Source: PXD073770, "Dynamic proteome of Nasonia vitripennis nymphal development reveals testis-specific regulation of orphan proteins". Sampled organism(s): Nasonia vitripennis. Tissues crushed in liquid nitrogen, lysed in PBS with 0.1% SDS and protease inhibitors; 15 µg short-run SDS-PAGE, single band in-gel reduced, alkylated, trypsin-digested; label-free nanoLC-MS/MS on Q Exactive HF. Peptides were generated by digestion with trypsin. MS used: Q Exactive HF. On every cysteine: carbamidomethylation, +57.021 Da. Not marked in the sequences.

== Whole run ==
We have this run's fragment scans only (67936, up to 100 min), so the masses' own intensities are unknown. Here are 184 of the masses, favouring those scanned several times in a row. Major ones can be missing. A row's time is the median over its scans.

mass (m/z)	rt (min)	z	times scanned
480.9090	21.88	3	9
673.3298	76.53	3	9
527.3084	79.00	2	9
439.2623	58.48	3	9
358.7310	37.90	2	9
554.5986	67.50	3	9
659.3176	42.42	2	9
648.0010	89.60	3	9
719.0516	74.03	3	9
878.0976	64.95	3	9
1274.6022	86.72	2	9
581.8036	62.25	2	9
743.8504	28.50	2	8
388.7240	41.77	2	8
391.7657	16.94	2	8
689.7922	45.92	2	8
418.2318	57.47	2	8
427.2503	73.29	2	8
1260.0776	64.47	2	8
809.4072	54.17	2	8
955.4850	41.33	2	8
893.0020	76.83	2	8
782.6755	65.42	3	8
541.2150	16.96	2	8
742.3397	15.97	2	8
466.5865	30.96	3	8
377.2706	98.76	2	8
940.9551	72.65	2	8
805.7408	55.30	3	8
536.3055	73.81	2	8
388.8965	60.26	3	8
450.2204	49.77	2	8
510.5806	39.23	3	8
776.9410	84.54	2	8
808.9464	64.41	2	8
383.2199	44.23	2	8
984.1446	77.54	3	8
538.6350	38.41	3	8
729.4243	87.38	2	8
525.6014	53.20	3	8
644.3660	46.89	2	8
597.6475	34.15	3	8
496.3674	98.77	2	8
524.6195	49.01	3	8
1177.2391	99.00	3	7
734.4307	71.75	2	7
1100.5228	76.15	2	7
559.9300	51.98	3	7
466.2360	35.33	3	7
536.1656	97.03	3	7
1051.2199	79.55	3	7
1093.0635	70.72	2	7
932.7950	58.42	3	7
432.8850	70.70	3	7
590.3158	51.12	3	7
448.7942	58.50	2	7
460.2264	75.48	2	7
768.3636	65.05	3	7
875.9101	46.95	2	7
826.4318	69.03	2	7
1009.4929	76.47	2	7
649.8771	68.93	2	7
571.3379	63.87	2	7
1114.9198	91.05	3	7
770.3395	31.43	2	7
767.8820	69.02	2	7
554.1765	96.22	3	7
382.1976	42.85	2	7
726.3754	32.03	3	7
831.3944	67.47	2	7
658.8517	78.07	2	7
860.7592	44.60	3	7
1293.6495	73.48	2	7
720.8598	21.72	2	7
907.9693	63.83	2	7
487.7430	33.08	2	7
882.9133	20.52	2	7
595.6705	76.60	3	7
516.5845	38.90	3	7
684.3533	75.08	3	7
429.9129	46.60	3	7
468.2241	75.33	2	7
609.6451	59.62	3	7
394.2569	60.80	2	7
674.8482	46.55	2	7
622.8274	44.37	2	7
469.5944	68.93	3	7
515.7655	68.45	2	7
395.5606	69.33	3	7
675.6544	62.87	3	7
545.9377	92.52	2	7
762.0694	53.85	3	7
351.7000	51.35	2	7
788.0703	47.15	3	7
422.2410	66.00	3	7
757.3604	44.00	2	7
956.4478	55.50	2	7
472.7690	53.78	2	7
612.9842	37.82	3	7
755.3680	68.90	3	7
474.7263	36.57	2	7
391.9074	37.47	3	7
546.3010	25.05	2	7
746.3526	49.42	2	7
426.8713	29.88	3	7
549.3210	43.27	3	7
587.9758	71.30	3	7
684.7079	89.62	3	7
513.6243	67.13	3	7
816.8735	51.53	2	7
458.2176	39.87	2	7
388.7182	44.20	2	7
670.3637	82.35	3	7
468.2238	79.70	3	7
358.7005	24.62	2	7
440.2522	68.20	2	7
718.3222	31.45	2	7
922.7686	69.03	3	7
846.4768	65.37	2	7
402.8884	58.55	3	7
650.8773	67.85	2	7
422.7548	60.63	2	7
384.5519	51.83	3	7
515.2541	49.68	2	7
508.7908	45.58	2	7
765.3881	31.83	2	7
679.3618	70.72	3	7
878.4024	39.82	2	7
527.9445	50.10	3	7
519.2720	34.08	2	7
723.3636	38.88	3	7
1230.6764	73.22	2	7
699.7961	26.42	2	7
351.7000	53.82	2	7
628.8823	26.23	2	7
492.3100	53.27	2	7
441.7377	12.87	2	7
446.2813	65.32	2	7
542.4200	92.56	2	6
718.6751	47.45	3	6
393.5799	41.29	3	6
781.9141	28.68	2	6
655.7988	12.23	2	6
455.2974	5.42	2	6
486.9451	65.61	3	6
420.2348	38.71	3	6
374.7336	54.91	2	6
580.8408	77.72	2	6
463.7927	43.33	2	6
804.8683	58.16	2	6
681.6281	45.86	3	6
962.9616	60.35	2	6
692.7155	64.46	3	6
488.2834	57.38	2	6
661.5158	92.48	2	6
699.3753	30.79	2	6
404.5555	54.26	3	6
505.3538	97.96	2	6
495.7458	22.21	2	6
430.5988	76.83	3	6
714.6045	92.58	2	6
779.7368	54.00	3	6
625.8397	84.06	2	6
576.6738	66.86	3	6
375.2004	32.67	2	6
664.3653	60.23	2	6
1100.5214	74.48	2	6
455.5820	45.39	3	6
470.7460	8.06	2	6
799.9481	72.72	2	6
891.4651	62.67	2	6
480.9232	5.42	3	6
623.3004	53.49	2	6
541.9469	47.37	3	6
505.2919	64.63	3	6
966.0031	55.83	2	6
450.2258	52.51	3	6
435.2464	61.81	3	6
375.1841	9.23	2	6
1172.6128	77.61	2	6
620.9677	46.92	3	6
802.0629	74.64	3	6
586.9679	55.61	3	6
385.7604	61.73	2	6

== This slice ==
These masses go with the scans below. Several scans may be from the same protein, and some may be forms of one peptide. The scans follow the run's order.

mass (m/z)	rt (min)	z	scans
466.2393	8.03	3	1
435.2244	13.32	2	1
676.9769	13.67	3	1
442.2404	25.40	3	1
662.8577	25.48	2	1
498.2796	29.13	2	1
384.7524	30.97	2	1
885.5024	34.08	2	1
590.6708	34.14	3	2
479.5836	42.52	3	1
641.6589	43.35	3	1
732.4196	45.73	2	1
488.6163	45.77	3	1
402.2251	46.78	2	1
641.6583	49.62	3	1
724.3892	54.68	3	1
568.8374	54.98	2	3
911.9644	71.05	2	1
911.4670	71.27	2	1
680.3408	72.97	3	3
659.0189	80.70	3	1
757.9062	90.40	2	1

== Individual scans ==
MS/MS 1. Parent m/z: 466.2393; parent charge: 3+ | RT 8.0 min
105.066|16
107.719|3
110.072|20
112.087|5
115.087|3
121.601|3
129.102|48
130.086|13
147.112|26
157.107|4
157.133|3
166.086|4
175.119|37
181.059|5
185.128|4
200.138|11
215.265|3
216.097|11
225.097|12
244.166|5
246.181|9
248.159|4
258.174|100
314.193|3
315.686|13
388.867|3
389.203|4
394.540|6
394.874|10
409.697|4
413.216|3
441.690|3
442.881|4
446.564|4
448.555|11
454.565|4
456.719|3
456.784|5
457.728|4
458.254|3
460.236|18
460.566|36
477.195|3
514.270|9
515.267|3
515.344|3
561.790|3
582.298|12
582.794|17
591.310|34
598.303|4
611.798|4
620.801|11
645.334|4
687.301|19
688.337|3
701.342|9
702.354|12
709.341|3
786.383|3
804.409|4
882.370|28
Interpreted peaks: 258.174: y4++ | 175.119: y1 | 460.566: precursor-NH3+++ | 591.310: y9++ | 882.370: b7 | 110.072: imm. H | 460.236: precursor-H2O+++ | 582.794: y9-NH3++ | 315.686: y5++ | 582.298: y9-H2O++ | 216.097: b2 | 514.270: y8-NH3++ | 394.540: y9+++ | 112.087: imm. R-NH3 | 611.798: b10++ | 185.128: int(AL) | 157.107: y1-H2O | 458.254: y7++ | 515.344: y4 | 157.133: int(AL-CO) | 314.193: y2-NH3 | 441.690: b7++
Call: SQHEREDALRR, probability 99%

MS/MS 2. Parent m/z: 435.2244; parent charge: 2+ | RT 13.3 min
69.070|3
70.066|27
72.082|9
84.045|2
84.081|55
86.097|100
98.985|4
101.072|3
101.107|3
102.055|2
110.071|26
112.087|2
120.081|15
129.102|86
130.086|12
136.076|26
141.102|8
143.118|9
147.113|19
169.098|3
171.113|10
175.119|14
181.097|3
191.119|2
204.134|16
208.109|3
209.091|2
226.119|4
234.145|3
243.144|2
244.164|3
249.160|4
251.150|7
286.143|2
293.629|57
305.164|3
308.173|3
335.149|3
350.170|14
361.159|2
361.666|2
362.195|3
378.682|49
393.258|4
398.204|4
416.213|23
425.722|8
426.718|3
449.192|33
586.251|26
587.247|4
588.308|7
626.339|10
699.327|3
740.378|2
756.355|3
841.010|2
Interpreted peaks: 86.097: imm. L/I | 293.629: y4++ | 378.682: y6++ | 449.192: y3 | 586.251: y4 | 110.071: imm. H | 350.170: y5++ | 175.119: y1 | 171.113: b2 | 143.118: a2 | 251.150: int(LH) | 756.355: y6 | 335.149: y2 | 308.173: int(GLH) | 112.087: imm. R-NH3
Call: IGLHNCR, probability 98%

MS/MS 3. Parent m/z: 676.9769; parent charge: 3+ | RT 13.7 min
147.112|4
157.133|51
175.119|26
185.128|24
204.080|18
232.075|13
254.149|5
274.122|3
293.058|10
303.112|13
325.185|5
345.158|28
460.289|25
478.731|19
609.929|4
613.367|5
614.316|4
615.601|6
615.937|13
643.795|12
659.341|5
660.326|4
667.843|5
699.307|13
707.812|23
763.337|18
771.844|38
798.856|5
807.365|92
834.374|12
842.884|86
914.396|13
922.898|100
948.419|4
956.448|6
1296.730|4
Interpreted peaks: 922.898: y15++ | 807.365: y13++ | 842.884: y14++ | 157.133: a2 | 771.844: y12++ | 345.158: b3 | 175.119: y1 | 185.128: b2 | 707.812: y11++ | 478.731: y7++ | 204.080: int(CA-CO) | 763.337: y12-NH3++ | 699.307: y11-NH3++ | 232.075: int(CA) | 615.937: y15+++ M+1 | 303.112: int(CAA) | 914.396: y15-NH3++ | 834.374: y14-NH3++ | 643.795: y10++ | 615.601: y15+++ | 956.448: y7 | 798.856: y13-NH3++ | 274.122: int(LC)
Call: ALCAAQQNTDERETHER, probability 99%

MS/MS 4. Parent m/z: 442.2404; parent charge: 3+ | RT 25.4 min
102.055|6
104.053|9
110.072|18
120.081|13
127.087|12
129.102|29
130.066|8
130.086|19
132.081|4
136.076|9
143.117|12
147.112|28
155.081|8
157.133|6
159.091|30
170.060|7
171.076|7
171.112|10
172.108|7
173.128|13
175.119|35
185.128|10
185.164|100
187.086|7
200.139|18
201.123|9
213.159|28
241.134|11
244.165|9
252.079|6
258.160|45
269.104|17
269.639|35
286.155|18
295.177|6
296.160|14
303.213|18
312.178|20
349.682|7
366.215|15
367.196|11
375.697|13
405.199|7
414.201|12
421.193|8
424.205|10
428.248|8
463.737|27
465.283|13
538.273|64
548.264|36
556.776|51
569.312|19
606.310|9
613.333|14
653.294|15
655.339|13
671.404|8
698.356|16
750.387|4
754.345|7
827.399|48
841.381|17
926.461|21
Interpreted peaks: 185.164: a2 | 556.776: y8++ | 827.399: y6 | 258.160: int(VW-CO) | 548.264: y8-NH3++ | 175.119: y1 | 159.091: imm. W | 213.159: b2 | 463.737: y7++ | 926.461: y7 | 569.312: y4 | 110.072: imm. H | 286.155: int(VW) | 303.213: y2 | 698.356: y5 | 414.201: y6++ | 606.310: y9++ | 405.199: y6-H2O++ | 349.682: y5++ | 102.055: imm. E
Call: IVWVEEHEKR, probability 99%
Probable second peptide in the scan: QALAVSTDPEHR [z=3] - 312.178: y2 | 538.273: y4 | 653.294: y5 | 754.345: y6 | 841.381: y7

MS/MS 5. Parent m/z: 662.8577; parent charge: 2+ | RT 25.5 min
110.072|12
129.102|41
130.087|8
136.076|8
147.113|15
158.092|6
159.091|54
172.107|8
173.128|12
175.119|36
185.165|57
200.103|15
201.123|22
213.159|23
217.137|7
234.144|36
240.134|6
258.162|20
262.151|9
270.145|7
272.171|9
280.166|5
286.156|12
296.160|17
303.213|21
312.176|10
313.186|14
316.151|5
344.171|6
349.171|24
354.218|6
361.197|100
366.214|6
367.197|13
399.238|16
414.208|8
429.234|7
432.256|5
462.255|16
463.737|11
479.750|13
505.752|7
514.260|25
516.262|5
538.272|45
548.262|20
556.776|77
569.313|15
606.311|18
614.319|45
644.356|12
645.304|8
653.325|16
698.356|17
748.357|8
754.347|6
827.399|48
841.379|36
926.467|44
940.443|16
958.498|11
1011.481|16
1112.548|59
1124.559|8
The same neutral mass as scan 4, in a different charge state and at about the same time. Recurring here: scan 4's y2, y4, y5, y6, y7, y7++, y8++ and y9++.
Interpreted peaks: 556.776: y8++ | 1112.548: y8 | 185.165: a2 | 159.091: imm. W | 827.399: y6 | 926.467: y7 | 175.119: y1 | 213.159: b2 | 303.213: y2 | 548.262: y8-NH3++ | 258.162: int(VW-CO) | 606.311: y9++ | 698.356: y5 | 399.238: b3 | 569.313: y4 | 286.156: int(VW) | 110.072: imm. H | 463.737: y7++ | 158.092: y1-NH3 | 432.256: y3
Call: IVWVEEHEKR, probability 90%
Probable second peptide in the scan: QALAVSTDPEHR [z=2] - 200.103: b2 | 312.176: y2 | 313.186: b3 | 538.272: y4 | 754.347: y6 | 841.379: y7 | 940.443: y8 | 1011.481: y9

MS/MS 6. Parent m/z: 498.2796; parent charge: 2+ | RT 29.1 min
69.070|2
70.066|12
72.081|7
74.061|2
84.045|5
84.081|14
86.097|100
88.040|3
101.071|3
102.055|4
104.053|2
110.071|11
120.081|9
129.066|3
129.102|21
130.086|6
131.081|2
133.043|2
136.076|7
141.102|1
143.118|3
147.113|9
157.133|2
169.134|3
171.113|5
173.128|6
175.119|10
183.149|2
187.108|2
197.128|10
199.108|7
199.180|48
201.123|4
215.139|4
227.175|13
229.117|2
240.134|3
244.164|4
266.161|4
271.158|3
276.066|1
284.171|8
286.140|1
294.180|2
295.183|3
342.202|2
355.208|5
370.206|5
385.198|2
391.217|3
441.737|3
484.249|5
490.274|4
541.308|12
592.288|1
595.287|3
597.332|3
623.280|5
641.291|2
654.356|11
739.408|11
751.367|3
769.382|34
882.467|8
Interpreted peaks: 86.097: imm. L/I | 199.180: a2 | 769.382: y7 | 129.102: y1-H2O | 84.081: imm. K-NH3 | 227.175: b2 | 110.071: imm. H | 654.356: y6 | 147.113: y1 | 882.467: y8 | 284.171: y2 | 130.086: y1-NH3 | 171.113: int(GI) | 484.249: y4 | 355.208: y3 | 84.045: imm. E-H2O | 201.123: int(LD-CO) | 102.055: imm. E | 266.161: y2-H2O | 751.367: y7-H2O | 441.737: y8++ | 143.118: int(GI-CO) | 597.332: y5 | 88.040: imm. D | 385.198: y7++ | 342.202: b3 | 229.117: int(LD) | 286.140: int(LDG)
Call: ILDGIEAHK, probability 99%

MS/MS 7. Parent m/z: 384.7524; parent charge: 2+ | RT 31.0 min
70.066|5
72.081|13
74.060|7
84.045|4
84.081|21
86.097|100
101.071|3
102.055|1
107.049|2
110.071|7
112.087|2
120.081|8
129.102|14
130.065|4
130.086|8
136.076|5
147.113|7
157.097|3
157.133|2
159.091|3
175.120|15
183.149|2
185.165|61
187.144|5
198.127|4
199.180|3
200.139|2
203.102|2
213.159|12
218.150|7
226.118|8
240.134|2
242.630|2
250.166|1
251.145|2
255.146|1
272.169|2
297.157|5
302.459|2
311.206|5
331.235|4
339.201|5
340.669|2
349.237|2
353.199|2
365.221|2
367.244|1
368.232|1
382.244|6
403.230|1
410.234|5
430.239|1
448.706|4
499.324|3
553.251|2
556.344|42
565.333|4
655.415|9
Interpreted peaks: 86.097: imm. L/I | 185.165: a2 | 556.344: y6 | 84.081: imm. K-NH3 | 129.102: y1-H2O | 72.081: imm. V | 213.159: b2 | 655.415: y7 | 130.086: y1-NH3 | 226.118: int(GPA) | 218.150: y2 | 147.113: y1 | 339.201: int(GPAL) | 70.066: imm. P | 331.235: y3 | 157.097: int(VG) | 499.324: y5 | 200.139: y2-H2O | 250.166: y5++
Call: IVGPALAK, probability 99%

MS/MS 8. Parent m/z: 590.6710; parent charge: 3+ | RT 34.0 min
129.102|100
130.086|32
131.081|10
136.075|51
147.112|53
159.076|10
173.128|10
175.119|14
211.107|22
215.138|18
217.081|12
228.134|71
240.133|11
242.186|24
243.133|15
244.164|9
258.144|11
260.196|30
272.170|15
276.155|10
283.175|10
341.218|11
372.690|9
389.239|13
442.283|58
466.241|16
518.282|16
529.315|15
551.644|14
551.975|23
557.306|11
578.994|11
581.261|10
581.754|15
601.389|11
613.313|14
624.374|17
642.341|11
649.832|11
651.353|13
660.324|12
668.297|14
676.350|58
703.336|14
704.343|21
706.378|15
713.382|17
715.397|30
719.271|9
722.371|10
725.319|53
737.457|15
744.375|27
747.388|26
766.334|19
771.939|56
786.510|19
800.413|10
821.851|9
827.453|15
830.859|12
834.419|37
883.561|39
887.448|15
Interpreted peaks: 129.102: y1-H2O | 228.134: b2 | 442.283: y8++ | 771.939: y14++ | 147.112: y1 | 883.561: y8 | 130.086: y1-NH3 | 715.397: y13++ | 260.196: y2 | 747.388: b14-NH3++ | 242.186: y2-H2O | 211.107: b2-NH3 | 786.510: y7 | 215.138: int(EI-CO) | 624.374: int(PGKEIV) | 713.382: b6 | 887.448: b8 | 706.378: b13++ | 827.453: y15-NH3++ | 243.133: int(EI) | 529.315: y10++ | 651.353: y12++ | 258.144: int(KE) | 601.389: y5 | 240.133: int(KE-H2O) | 341.218: b3 | 649.832: b12++ | 642.341: y12-H2O++ | 283.175: int(PGK) | 800.413: b7
Call: VQLKEDSSPGKEIVLK, probability 99%

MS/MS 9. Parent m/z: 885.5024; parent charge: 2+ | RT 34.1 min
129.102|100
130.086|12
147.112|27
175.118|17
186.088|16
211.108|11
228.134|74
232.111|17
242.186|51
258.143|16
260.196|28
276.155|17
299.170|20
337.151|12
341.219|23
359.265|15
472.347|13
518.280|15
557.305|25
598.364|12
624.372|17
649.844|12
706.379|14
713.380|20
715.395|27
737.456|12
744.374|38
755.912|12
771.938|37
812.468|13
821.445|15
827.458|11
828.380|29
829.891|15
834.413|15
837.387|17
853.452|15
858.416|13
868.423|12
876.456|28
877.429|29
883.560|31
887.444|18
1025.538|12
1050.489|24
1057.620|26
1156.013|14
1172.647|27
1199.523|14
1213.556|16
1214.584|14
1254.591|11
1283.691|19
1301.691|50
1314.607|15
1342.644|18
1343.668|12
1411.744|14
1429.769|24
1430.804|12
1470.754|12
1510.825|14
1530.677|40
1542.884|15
Same neutral mass as scan 8, in a different charge state and at about the same time. Shared peaks include scan 8's b8, b12++, b13++, y1, y2, y8, y13++ and y14++.
Interpreted peaks: 129.102: y1-H2O | 228.134: b2 | 1301.691: y12 | 771.938: y14++ | 883.560: y8 | 260.196: y2 | 147.112: y1 | 715.395: y13++ | 1172.647: y11 | 1057.620: y10 | 1429.769: y13 | 341.219: b3 | 713.380: b6 | 1283.691: y12-H2O | 887.444: b8 | 624.372: int(PGKEIV) | 258.143: int(KE) | 1542.884: y14 | 359.265: y3 | 706.379: b13++ | 1411.744: b13 | 1510.825: b14 | 472.347: y4 | 598.364: b5 | 755.912: b14++ | 130.086: y1-NH3 | 649.844: b12++ | 827.458: y15-NH3++ | 211.108: b2-NH3
Call: VQLKEDSSPGKEIVLK, probability 99%
Probable second peptide in the scan: LKTDTYSESASAELEK [z=2] - 242.186: b2 | 276.155: y2 | 518.280: y4 | 834.413: y8 | 1050.489: y10 | 1213.556: y11 | 1254.591: b12 | 1314.607: y12 | 1530.677: y14

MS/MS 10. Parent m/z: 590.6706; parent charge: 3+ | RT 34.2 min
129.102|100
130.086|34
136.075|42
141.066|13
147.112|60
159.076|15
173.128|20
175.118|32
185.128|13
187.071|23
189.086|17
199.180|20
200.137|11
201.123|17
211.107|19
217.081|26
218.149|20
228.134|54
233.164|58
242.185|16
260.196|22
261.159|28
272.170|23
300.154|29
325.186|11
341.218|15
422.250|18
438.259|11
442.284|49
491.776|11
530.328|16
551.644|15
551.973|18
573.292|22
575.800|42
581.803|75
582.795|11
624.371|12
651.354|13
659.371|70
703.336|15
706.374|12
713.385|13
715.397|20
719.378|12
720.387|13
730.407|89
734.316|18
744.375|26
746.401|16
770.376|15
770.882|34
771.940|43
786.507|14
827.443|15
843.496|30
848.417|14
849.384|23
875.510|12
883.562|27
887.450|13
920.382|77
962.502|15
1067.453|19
The same neutral mass as scan 9, at another charge and at about the same time. Shared peaks include that scan's b6, b8, b13++, y1, y2, y8, y13++ and y14++.
Interpreted peaks: 129.102: y1-H2O | 147.112: y1 | 228.134: b2 | 442.284: y8++ | 771.940: y14++ | 130.086: y1-NH3 | 883.562: y8 | 260.196: y2 | 715.397: y13++ | 211.107: b2-NH3 | 242.185: y2-H2O | 341.218: b3 | 786.507: y7 | 651.354: y12++ | 713.385: b6 | 887.450: b8 | 624.371: int(PGKEIV) | 706.374: b13++ | 200.137: a2
Call: VQLKEDSSPGKEIVLK, probability 99%

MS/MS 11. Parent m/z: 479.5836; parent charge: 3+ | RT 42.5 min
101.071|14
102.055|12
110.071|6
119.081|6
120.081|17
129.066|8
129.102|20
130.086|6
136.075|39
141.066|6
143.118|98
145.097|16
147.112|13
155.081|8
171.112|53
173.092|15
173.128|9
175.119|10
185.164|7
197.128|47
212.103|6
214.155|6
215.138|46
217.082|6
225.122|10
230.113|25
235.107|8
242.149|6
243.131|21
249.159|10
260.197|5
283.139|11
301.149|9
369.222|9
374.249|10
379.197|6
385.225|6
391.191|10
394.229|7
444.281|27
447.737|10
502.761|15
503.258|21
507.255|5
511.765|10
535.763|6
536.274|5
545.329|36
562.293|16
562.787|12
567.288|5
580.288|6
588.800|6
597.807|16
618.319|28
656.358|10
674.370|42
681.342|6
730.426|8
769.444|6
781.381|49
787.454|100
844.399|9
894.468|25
Interpreted peaks: 781.381: y6 | 215.138: a2 | 136.075: imm. Y | 618.319: y5 | 894.468: y7 | 503.258: y8-NH3++ | 243.131: b2 | 129.102: y1-H2O | 562.293: y9++ | 597.807: y10++ | 502.761: y8-H2O++ | 101.071: imm. Q | 147.112: y1 | 102.055: a1 | 225.122: b2-H2O | 391.191: y6++ | 374.249: y3 | 511.765: y8++ | 656.358: b6 | 447.737: y7++ | 301.149: y5-NH3++ | 130.086: y1-NH3 | 588.800: y10-H2O++
Call: ELATQIYDEARK, probability 99%

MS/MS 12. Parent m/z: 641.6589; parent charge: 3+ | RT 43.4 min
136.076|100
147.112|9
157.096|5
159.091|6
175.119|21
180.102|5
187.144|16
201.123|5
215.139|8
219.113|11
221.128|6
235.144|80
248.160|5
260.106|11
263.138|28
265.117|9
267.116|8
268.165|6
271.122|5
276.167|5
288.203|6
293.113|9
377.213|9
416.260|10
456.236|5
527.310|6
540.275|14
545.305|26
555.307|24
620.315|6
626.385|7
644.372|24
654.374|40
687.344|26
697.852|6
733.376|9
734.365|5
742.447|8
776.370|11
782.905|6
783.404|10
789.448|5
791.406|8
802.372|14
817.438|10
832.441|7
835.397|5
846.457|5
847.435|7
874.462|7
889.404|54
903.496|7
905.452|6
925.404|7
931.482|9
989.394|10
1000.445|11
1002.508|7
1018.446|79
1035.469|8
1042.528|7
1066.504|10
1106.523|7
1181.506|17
Interpreted peaks: 136.076: imm. Y | 654.374: b6 | 545.305: y4 | 555.307: b5 | 644.372: y5 | 175.119: y1 | 416.260: y3 | 817.438: b7 | 931.482: b9 | 791.406: y6 | 874.462: b8 | 1106.523: y10 | 1042.528: y10-CH4SO | 288.203: y2 | 905.452: y7 | 527.310: a5 | 268.165: int(PAV) | 456.236: b4 | 734.365: y13++ | 789.448: a7 | 271.122: b2-NH3
Call: MRPAVVYGGSNM[+15.9949]VEQLR, probability 99%
Probable second peptide in the scan: VYESDFYTTR [z=2] - 263.138: b2 | 276.167: y2 | 377.213: y3 | 540.275: y4 | 687.344: y5 | 802.372: y6 | 889.404: y7 | 1018.446: y8 | 1181.506: y9

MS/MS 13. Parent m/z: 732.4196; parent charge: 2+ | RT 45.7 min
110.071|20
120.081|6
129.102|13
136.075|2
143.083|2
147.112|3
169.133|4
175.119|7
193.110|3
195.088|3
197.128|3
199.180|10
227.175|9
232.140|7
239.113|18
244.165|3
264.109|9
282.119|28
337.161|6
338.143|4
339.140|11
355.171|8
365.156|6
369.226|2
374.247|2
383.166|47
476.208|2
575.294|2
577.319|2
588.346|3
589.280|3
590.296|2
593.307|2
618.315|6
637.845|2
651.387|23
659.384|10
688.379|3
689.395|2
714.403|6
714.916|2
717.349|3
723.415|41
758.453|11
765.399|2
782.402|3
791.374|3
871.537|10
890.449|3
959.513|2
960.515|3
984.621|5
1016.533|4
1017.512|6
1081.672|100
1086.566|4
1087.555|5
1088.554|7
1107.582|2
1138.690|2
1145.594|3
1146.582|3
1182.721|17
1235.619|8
Interpreted peaks: 1081.672: y11 | 383.166: b4 | 723.415: precursor-H2O++ | 282.119: b3 | 651.387: y13-H2O++ | 110.071: imm. H | 239.113: int(HT) | 1182.721: y12 | 758.453: y8 | 659.384: y7 | 199.180: int(IL-CO) | 871.537: y9 | 227.175: int(IL) | 264.109: b3-H2O | 355.171: a4 | 175.119: y1 | 365.156: b4-H2O | 984.621: y10 | 588.346: y6 | 195.088: int(GH) | 688.379: b7-H2O | 575.294: b6-H2O | 593.307: b6
Call: SGHTPILVATAVAAR, probability 99%
Probable second peptide in the scan: AAEAPKVDPVEPVVTETSEPK [z=3] - 143.083: b2 | 147.112: y1 | 244.165: y2 | 782.402: b8 | 791.374: y7 | 890.449: y8 | 1086.566: y10

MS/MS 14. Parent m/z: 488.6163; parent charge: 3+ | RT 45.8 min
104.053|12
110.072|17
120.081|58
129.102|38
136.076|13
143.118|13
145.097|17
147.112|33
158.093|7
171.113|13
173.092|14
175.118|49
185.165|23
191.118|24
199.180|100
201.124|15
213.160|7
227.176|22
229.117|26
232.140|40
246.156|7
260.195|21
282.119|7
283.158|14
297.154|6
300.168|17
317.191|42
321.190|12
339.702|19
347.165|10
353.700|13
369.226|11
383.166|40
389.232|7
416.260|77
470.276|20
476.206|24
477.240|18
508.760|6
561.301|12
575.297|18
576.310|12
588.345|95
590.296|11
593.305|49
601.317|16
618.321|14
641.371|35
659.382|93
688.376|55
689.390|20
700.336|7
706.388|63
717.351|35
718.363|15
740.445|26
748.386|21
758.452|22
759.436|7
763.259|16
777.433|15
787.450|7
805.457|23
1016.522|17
Same neutral mass as scan 13, at another charge and at about the same time. Shared peaks include that scan's b3, b4, b6, y1, y6, y7 and y8.
Interpreted peaks: 199.180: int(IL-CO) | 588.345: y6 | 659.382: y7 | 416.260: y4 | 706.388: b7 | 688.376: b7-H2O | 175.118: y1 | 593.305: b6 | 317.191: y3 | 383.166: b4 | 641.371: y7-H2O | 740.445: y8-H2O | 805.457: b8 | 185.165: int(LV-CO) | 758.452: y8 | 227.176: int(IL) | 470.276: y5-NH3 | 575.297: b6-H2O | 300.168: y3-NH3 | 145.097: int(AT-CO) | 110.072: imm. H | 173.092: int(AT) | 353.700: b7++ | 171.113: int(VA) | 143.118: int(VA-CO) | 321.190: y7-H2O++ | 246.156: y2 | 282.119: b3 | 213.160: int(LV) | 787.450: b8-H2O | 158.093: y1-NH3 | 297.154: b6++
Call: SGHTPILVATAVAAR, probability 99%

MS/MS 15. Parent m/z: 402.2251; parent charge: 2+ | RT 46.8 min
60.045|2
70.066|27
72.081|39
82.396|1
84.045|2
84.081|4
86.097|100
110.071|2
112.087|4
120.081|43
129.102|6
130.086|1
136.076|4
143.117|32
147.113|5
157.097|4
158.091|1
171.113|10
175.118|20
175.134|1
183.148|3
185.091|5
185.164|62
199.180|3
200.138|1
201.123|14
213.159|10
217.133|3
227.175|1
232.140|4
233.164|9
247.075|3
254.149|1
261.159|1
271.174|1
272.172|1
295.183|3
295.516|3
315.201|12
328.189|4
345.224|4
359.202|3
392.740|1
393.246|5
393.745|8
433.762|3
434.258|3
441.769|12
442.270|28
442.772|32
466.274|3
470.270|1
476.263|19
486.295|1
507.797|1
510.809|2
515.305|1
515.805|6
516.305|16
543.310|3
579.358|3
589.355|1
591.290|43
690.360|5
Interpreted peaks: 86.097: imm. L/I | 185.164: a2 | 591.290: y5 | 72.081: imm. V | 143.117: int(LG-CO) | 175.118: y1 | 476.263: y4 | 213.159: b2 | 171.113: int(LG) | 690.360: y6 | 328.189: b3 | 112.087: imm. R-NH3 | 345.224: y3 | 232.140: y2 | 247.075: int(DM) | 158.091: y1-NH3
Call: LVDMLGR, probability 99%

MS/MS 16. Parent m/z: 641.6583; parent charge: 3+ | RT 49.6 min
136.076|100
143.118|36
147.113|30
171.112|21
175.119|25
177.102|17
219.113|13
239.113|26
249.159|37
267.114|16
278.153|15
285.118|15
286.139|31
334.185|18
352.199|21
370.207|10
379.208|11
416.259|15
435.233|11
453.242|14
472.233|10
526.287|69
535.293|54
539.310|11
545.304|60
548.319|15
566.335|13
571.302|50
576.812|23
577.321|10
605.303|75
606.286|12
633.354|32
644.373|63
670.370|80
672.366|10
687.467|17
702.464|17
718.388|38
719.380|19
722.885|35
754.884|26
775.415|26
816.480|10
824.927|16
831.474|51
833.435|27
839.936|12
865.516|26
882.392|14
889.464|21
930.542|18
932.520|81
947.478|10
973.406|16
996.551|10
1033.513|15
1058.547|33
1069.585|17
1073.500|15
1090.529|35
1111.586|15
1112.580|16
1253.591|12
Same precursor as scan 12, but 6 min later. A modification may sit on another residue here, which would move the fragments between the two sites. Shared peaks include scan 12's y1, y3, y4 and y5.
Interpreted peaks: 136.076: imm. Y | 670.370: b6 | 644.373: y5 | 545.304: y4 | 571.302: b5 | 1090.529: y10 | 833.435: b7 | 775.415: y6 | 175.119: y1 | 889.464: y7 | 1033.513: y9 | 1073.500: y10-NH3 | 416.259: y3 | 1253.591: y11 | 379.208: y6-H2O++ | 947.478: b9 | 472.233: b4
Call: M[+15.9949]RPAVVYGGSNMVEQLR, probability 99%

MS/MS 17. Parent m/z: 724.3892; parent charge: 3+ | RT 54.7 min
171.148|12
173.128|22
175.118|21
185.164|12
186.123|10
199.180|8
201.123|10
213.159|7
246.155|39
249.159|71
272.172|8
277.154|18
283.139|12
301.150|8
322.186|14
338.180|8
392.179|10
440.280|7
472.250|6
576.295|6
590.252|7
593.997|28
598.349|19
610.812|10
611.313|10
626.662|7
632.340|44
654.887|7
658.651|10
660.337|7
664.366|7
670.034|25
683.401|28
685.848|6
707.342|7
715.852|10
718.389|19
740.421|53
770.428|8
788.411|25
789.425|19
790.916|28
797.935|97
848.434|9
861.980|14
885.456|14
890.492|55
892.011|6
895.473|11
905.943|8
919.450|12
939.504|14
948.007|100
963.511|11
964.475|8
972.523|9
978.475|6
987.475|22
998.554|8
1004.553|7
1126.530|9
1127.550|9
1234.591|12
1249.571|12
Interpreted peaks: 948.007: y18++ | 797.935: y15++ | 249.159: a2 | 890.492: y17++ | 740.421: y14++ | 632.340: y18+++ | 246.155: y2 | 593.997: y17+++ | 683.401: y13++ | 670.034: y19+++ | 175.118: y1 | 598.349: y11++ | 718.389: precursor-H2O+++ | 789.425: y15-NH3++ | 277.154: b2 | 861.980: y16++ | 185.164: int(VL-CO) | 895.473: y8-NH3 | 963.511: b18++ | 186.123: int(GK) | 392.179: b3 | 301.150: int(DGK) | 1004.553: y19++ | 213.159: int(VL) | 654.887: y12++ | 472.250: y4
Call: YLDGKDNGIAVLGLNRPEAR, probability 99%

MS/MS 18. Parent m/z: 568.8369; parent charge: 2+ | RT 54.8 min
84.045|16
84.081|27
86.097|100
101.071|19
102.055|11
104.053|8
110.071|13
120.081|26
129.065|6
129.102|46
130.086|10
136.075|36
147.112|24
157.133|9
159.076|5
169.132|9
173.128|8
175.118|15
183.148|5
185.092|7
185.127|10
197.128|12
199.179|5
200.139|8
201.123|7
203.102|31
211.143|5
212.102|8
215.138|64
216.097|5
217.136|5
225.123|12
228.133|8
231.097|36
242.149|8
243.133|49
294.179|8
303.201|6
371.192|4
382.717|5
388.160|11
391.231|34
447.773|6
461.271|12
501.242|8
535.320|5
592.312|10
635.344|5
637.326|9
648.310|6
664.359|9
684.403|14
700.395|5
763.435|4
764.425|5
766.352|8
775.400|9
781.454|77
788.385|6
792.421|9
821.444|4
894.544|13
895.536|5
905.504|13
Interpreted peaks: 86.097: imm. L/I | 781.454: y8 | 215.138: a2 | 243.133: b2 | 129.102: y1-H2O | 391.231: y8++ | 84.081: imm. K-NH3 | 147.112: y1 | 84.045: imm. E-H2O | 684.403: y7 | 894.544: y9 | 225.123: b2-H2O | 102.055: a1 | 130.086: y1-NH3 | 212.102: int(PN) | 447.773: y9++ | 303.201: y3 | 382.717: y8-NH3++ | 764.425: y8-NH3 | 183.148: int(LP-CO) | 211.143: int(LP)
Call: EILPNGPIGVK, probability 99%

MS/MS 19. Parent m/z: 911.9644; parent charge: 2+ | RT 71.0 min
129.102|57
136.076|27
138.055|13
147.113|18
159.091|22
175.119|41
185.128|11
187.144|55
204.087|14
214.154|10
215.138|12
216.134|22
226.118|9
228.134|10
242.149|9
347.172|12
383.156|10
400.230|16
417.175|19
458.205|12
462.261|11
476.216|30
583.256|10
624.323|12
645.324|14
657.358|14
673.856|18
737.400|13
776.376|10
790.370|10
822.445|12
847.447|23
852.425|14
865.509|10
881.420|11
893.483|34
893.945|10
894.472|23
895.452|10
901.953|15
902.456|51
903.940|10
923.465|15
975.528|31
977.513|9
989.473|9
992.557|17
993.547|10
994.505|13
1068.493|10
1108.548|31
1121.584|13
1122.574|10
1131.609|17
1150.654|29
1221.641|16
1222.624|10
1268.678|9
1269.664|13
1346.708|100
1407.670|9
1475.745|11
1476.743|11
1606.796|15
Interpreted peaks: 1346.708: y12 | 902.456: precursor-H2O++ | 175.119: y1 | 893.483: y8 | 975.528: y9-NH3 | 476.216: b4 | 216.134: b2 | 673.856: y12++ | 992.557: y9 | 1606.796: y14 | 1121.584: y10 | 458.205: b4-H2O | 347.172: b3 | 822.445: y7 | 1476.743: y13 M+1 | 1475.745: y13 | 462.261: y4
Call: SKMEPQEVANFVSSLR picked at isotope +1, probability 99%

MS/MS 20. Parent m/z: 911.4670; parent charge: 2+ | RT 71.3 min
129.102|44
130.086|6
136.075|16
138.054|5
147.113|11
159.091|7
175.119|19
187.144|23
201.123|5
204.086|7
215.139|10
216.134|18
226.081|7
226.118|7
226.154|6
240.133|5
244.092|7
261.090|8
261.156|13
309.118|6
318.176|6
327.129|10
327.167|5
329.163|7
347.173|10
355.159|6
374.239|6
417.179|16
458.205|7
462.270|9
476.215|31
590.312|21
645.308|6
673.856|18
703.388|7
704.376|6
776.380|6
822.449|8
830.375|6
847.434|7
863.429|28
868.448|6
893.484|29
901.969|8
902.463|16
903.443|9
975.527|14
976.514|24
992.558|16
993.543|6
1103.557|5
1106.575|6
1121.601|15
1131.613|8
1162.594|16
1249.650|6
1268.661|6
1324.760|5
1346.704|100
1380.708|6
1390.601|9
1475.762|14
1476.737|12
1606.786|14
Interpreted peaks: 1346.704: y12 | 476.215: b4 | 893.484: y8 | 175.119: y1 | 216.134: b2 | 673.856: y12++ | 992.558: y9 | 902.463: precursor-H2O++ | 1121.601: y10 | 1475.762: y13 | 1606.786: y14 | 975.527: y9-NH3 | 347.173: b3 | 462.270: y4 | 822.449: y7 | 261.090: int(ME) | 329.163: b3-H2O | 226.118: int(PQ) | 458.205: b4-H2O | 355.159: int(EPQ) | 1249.650: y11 | 830.375: b7 | 201.123: int(SL)
Call: SKMEPQEVANFVSSLR, probability 90%
Probable second peptide in the scan: ENTEGQWICISELNK [z=2] - 147.113: y1 | 244.092: b2 | 261.156: y2 | 374.239: y3 | 590.312: y5 | 863.429: y7 | 976.514: y8 | 1162.594: y9

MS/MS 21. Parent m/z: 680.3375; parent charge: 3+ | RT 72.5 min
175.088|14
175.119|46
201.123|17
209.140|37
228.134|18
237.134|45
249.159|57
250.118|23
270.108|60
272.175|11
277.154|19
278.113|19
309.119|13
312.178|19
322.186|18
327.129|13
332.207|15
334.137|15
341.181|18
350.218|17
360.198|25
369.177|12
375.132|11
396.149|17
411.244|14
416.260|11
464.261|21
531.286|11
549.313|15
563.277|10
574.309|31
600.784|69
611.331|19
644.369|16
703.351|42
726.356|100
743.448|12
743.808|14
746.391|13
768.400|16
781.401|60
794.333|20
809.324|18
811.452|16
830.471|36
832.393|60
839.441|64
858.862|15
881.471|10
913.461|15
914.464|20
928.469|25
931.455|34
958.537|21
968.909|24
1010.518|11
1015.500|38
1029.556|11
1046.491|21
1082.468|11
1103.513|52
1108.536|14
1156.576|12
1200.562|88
Interpreted peaks: 726.356: b6 | 1200.562: y10 | 600.784: y10++ | 839.441: b7 | 270.108: int(PGD) | 832.393: y6 | 1103.513: y9 | 175.119: y1 | 237.134: b2 | 703.351: y5 | 209.140: a2 | 931.455: y7 | 574.309: y4 | 1046.491: y8 | 464.261: b4 | 312.178: y2 | 611.331: b5 | 228.134: int(IN) | 350.218: b3 | 332.207: b3-H2O | 1108.536: b10 | 411.244: y3 | 369.177: int(PGDV)
Call: HVINFDLPGDVEEYVHR, probability 99%

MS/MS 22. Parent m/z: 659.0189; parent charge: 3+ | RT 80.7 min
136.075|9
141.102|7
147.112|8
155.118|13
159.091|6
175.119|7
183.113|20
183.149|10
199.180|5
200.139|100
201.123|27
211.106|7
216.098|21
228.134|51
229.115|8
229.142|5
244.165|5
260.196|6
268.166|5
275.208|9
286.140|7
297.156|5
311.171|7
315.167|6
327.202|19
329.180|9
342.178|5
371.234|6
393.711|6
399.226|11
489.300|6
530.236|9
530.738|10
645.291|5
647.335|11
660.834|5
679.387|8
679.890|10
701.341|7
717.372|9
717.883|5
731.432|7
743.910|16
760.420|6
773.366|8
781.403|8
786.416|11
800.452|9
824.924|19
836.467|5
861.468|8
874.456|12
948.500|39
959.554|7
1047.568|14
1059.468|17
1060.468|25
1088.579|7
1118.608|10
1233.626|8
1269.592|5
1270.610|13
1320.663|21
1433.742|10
Interpreted peaks: 200.139: a2 | 228.134: b2 | 948.500: y8 | 201.123: int(LS) | 1320.663: y12 | 216.098: int(SQ) | 183.113: int(LS-H2O) | 824.924: y15++ | 327.202: b3 | 1047.568: y9 | 874.456: y16++ | 647.335: y5 | 1118.608: y10 | 1433.742: y13 | 717.372: y13++ | 275.208: y2 | 329.180: int(SQL) | 861.468: y7 | 1233.626: y11 | 147.112: y1 | 781.403: y14++ | 311.171: int(SQL-H2O) | 286.140: int(DAV) | 211.106: b2-NH3 | 315.167: y5-H2O++ | 760.420: y6 | 660.834: y12++
Call: NLVSQLSDAVSTIEQDKK, probability 99%

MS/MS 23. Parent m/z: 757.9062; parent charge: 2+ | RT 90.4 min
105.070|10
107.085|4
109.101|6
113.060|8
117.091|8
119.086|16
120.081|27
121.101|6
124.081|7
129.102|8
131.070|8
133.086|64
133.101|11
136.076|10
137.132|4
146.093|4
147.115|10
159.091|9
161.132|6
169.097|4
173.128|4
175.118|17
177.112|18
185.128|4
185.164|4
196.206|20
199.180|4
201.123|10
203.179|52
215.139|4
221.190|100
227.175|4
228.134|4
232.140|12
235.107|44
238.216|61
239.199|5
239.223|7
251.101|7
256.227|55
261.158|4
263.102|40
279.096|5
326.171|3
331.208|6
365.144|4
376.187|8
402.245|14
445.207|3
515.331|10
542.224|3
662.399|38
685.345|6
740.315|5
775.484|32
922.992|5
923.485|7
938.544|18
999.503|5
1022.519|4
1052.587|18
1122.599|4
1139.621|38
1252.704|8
Interpreted peaks: 235.107: a2 | 263.102: b2 | 662.399: y6 | 1139.621: y10 | 775.484: y7 | 120.081: imm. F | 938.544: y8 | 1052.587: y9 | 175.118: y1 | 402.245: y4 | 232.140: y2 | 515.331: y5 | 136.076: imm. Y | 376.187: b3 | 1252.704: y11 | 331.208: y3 | 740.315: b6 | 228.134: int(AVG) | 1122.599: y10-NH3 | 365.144: int(SNY) | 445.207: b4-H2O
Call: DFLSNYIFLAVGR, probability 99%

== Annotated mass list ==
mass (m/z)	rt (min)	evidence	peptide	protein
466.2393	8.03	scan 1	SQHEREDALRR	RNA helicase (A0A7M7TC70)
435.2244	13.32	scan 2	IGLHNCR	RNA helicase (A0A7M7TC70)
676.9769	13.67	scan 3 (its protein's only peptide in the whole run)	ALCAAQQNTDERETHER	HMG box domain-containing protein (A0A7M7Q661) (rests on one peptide)
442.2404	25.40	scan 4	IVWVEEHEKR	RNA helicase (A0A7M7TC70)
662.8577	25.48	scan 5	IVWVEEHEKR	RNA helicase (A0A7M7TC70)
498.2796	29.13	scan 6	ILDGIEAHK	Methylglutaconyl-CoA hydratase, mitochondrial (A0A7M7G5J9)
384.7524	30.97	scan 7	IVGPALAK	Methylglutaconyl-CoA hydratase, mitochondrial (A0A7M7G5J9)
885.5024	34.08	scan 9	VQLKEDSSPGKEIVLK	Methylglutaconyl-CoA hydratase, mitochondrial (A0A7M7G5J9)
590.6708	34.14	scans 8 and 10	VQLKEDSSPGKEIVLK	Methylglutaconyl-CoA hydratase, mitochondrial (A0A7M7G5J9)
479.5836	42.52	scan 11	ELATQIYDEARK	RNA helicase (A0A7M7TC70)
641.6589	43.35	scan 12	MRPAVVYGGSNM[+15.9949]VEQLR	RNA helicase (A0A7M7TC70)
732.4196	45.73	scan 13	SGHTPILVATAVAAR	RNA helicase (A0A7M7TC70)
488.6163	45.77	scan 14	SGHTPILVATAVAAR	RNA helicase (A0A7M7TC70)
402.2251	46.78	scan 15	LVDMLGR	RNA helicase (A0A7M7TC70)
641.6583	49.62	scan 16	M[+15.9949]RPAVVYGGSNMVEQLR	RNA helicase (A0A7M7TC70)
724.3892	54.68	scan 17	YLDGKDNGIAVLGLNRPEAR	Methylglutaconyl-CoA hydratase, mitochondrial (A0A7M7G5J9)
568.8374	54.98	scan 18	EILPNGPIGVK	Methylglutaconyl-CoA hydratase, mitochondrial (A0A7M7G5J9)
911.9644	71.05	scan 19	SKMEPQEVANFVSSLR picked at isotope +1	Methylglutaconyl-CoA hydratase, mitochondrial (A0A7M7G5J9)
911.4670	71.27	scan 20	SKMEPQEVANFVSSLR	Methylglutaconyl-CoA hydratase, mitochondrial (A0A7M7G5J9)
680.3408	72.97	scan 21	HVINFDLPGDVEEYVHR	RNA helicase (A0A7M7TC70)
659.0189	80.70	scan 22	NLVSQLSDAVSTIEQDKK	Methylglutaconyl-CoA hydratase, mitochondrial (A0A7M7G5J9)
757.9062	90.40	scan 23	DFLSNYIFLAVGR	RNA helicase (A0A7M7TC70)

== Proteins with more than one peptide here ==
- Scans 1, 2, 4, 5, 11, 12, 13, 14, 15, 16, 21 and 23: 9 peptides of RNA helicase (A0A7M7TC70). These scans cover residues 314-325, 332-348, 364-370, 373-379, 432-444, 456-465, 518-528, 531-545 and 554-570 of its 704 residues.
- Scans 6, 7, 8, 9, 10, 17, 18, 19, 20 and 22: 7 peptides of Methylglutaconyl-CoA hydratase, mitochondrial (100121877, A0A7M7G5J9). These scans cover residues 27-62, 68-85, 109-124, 189-196, 204-212 and 239-249 of its 301 residues.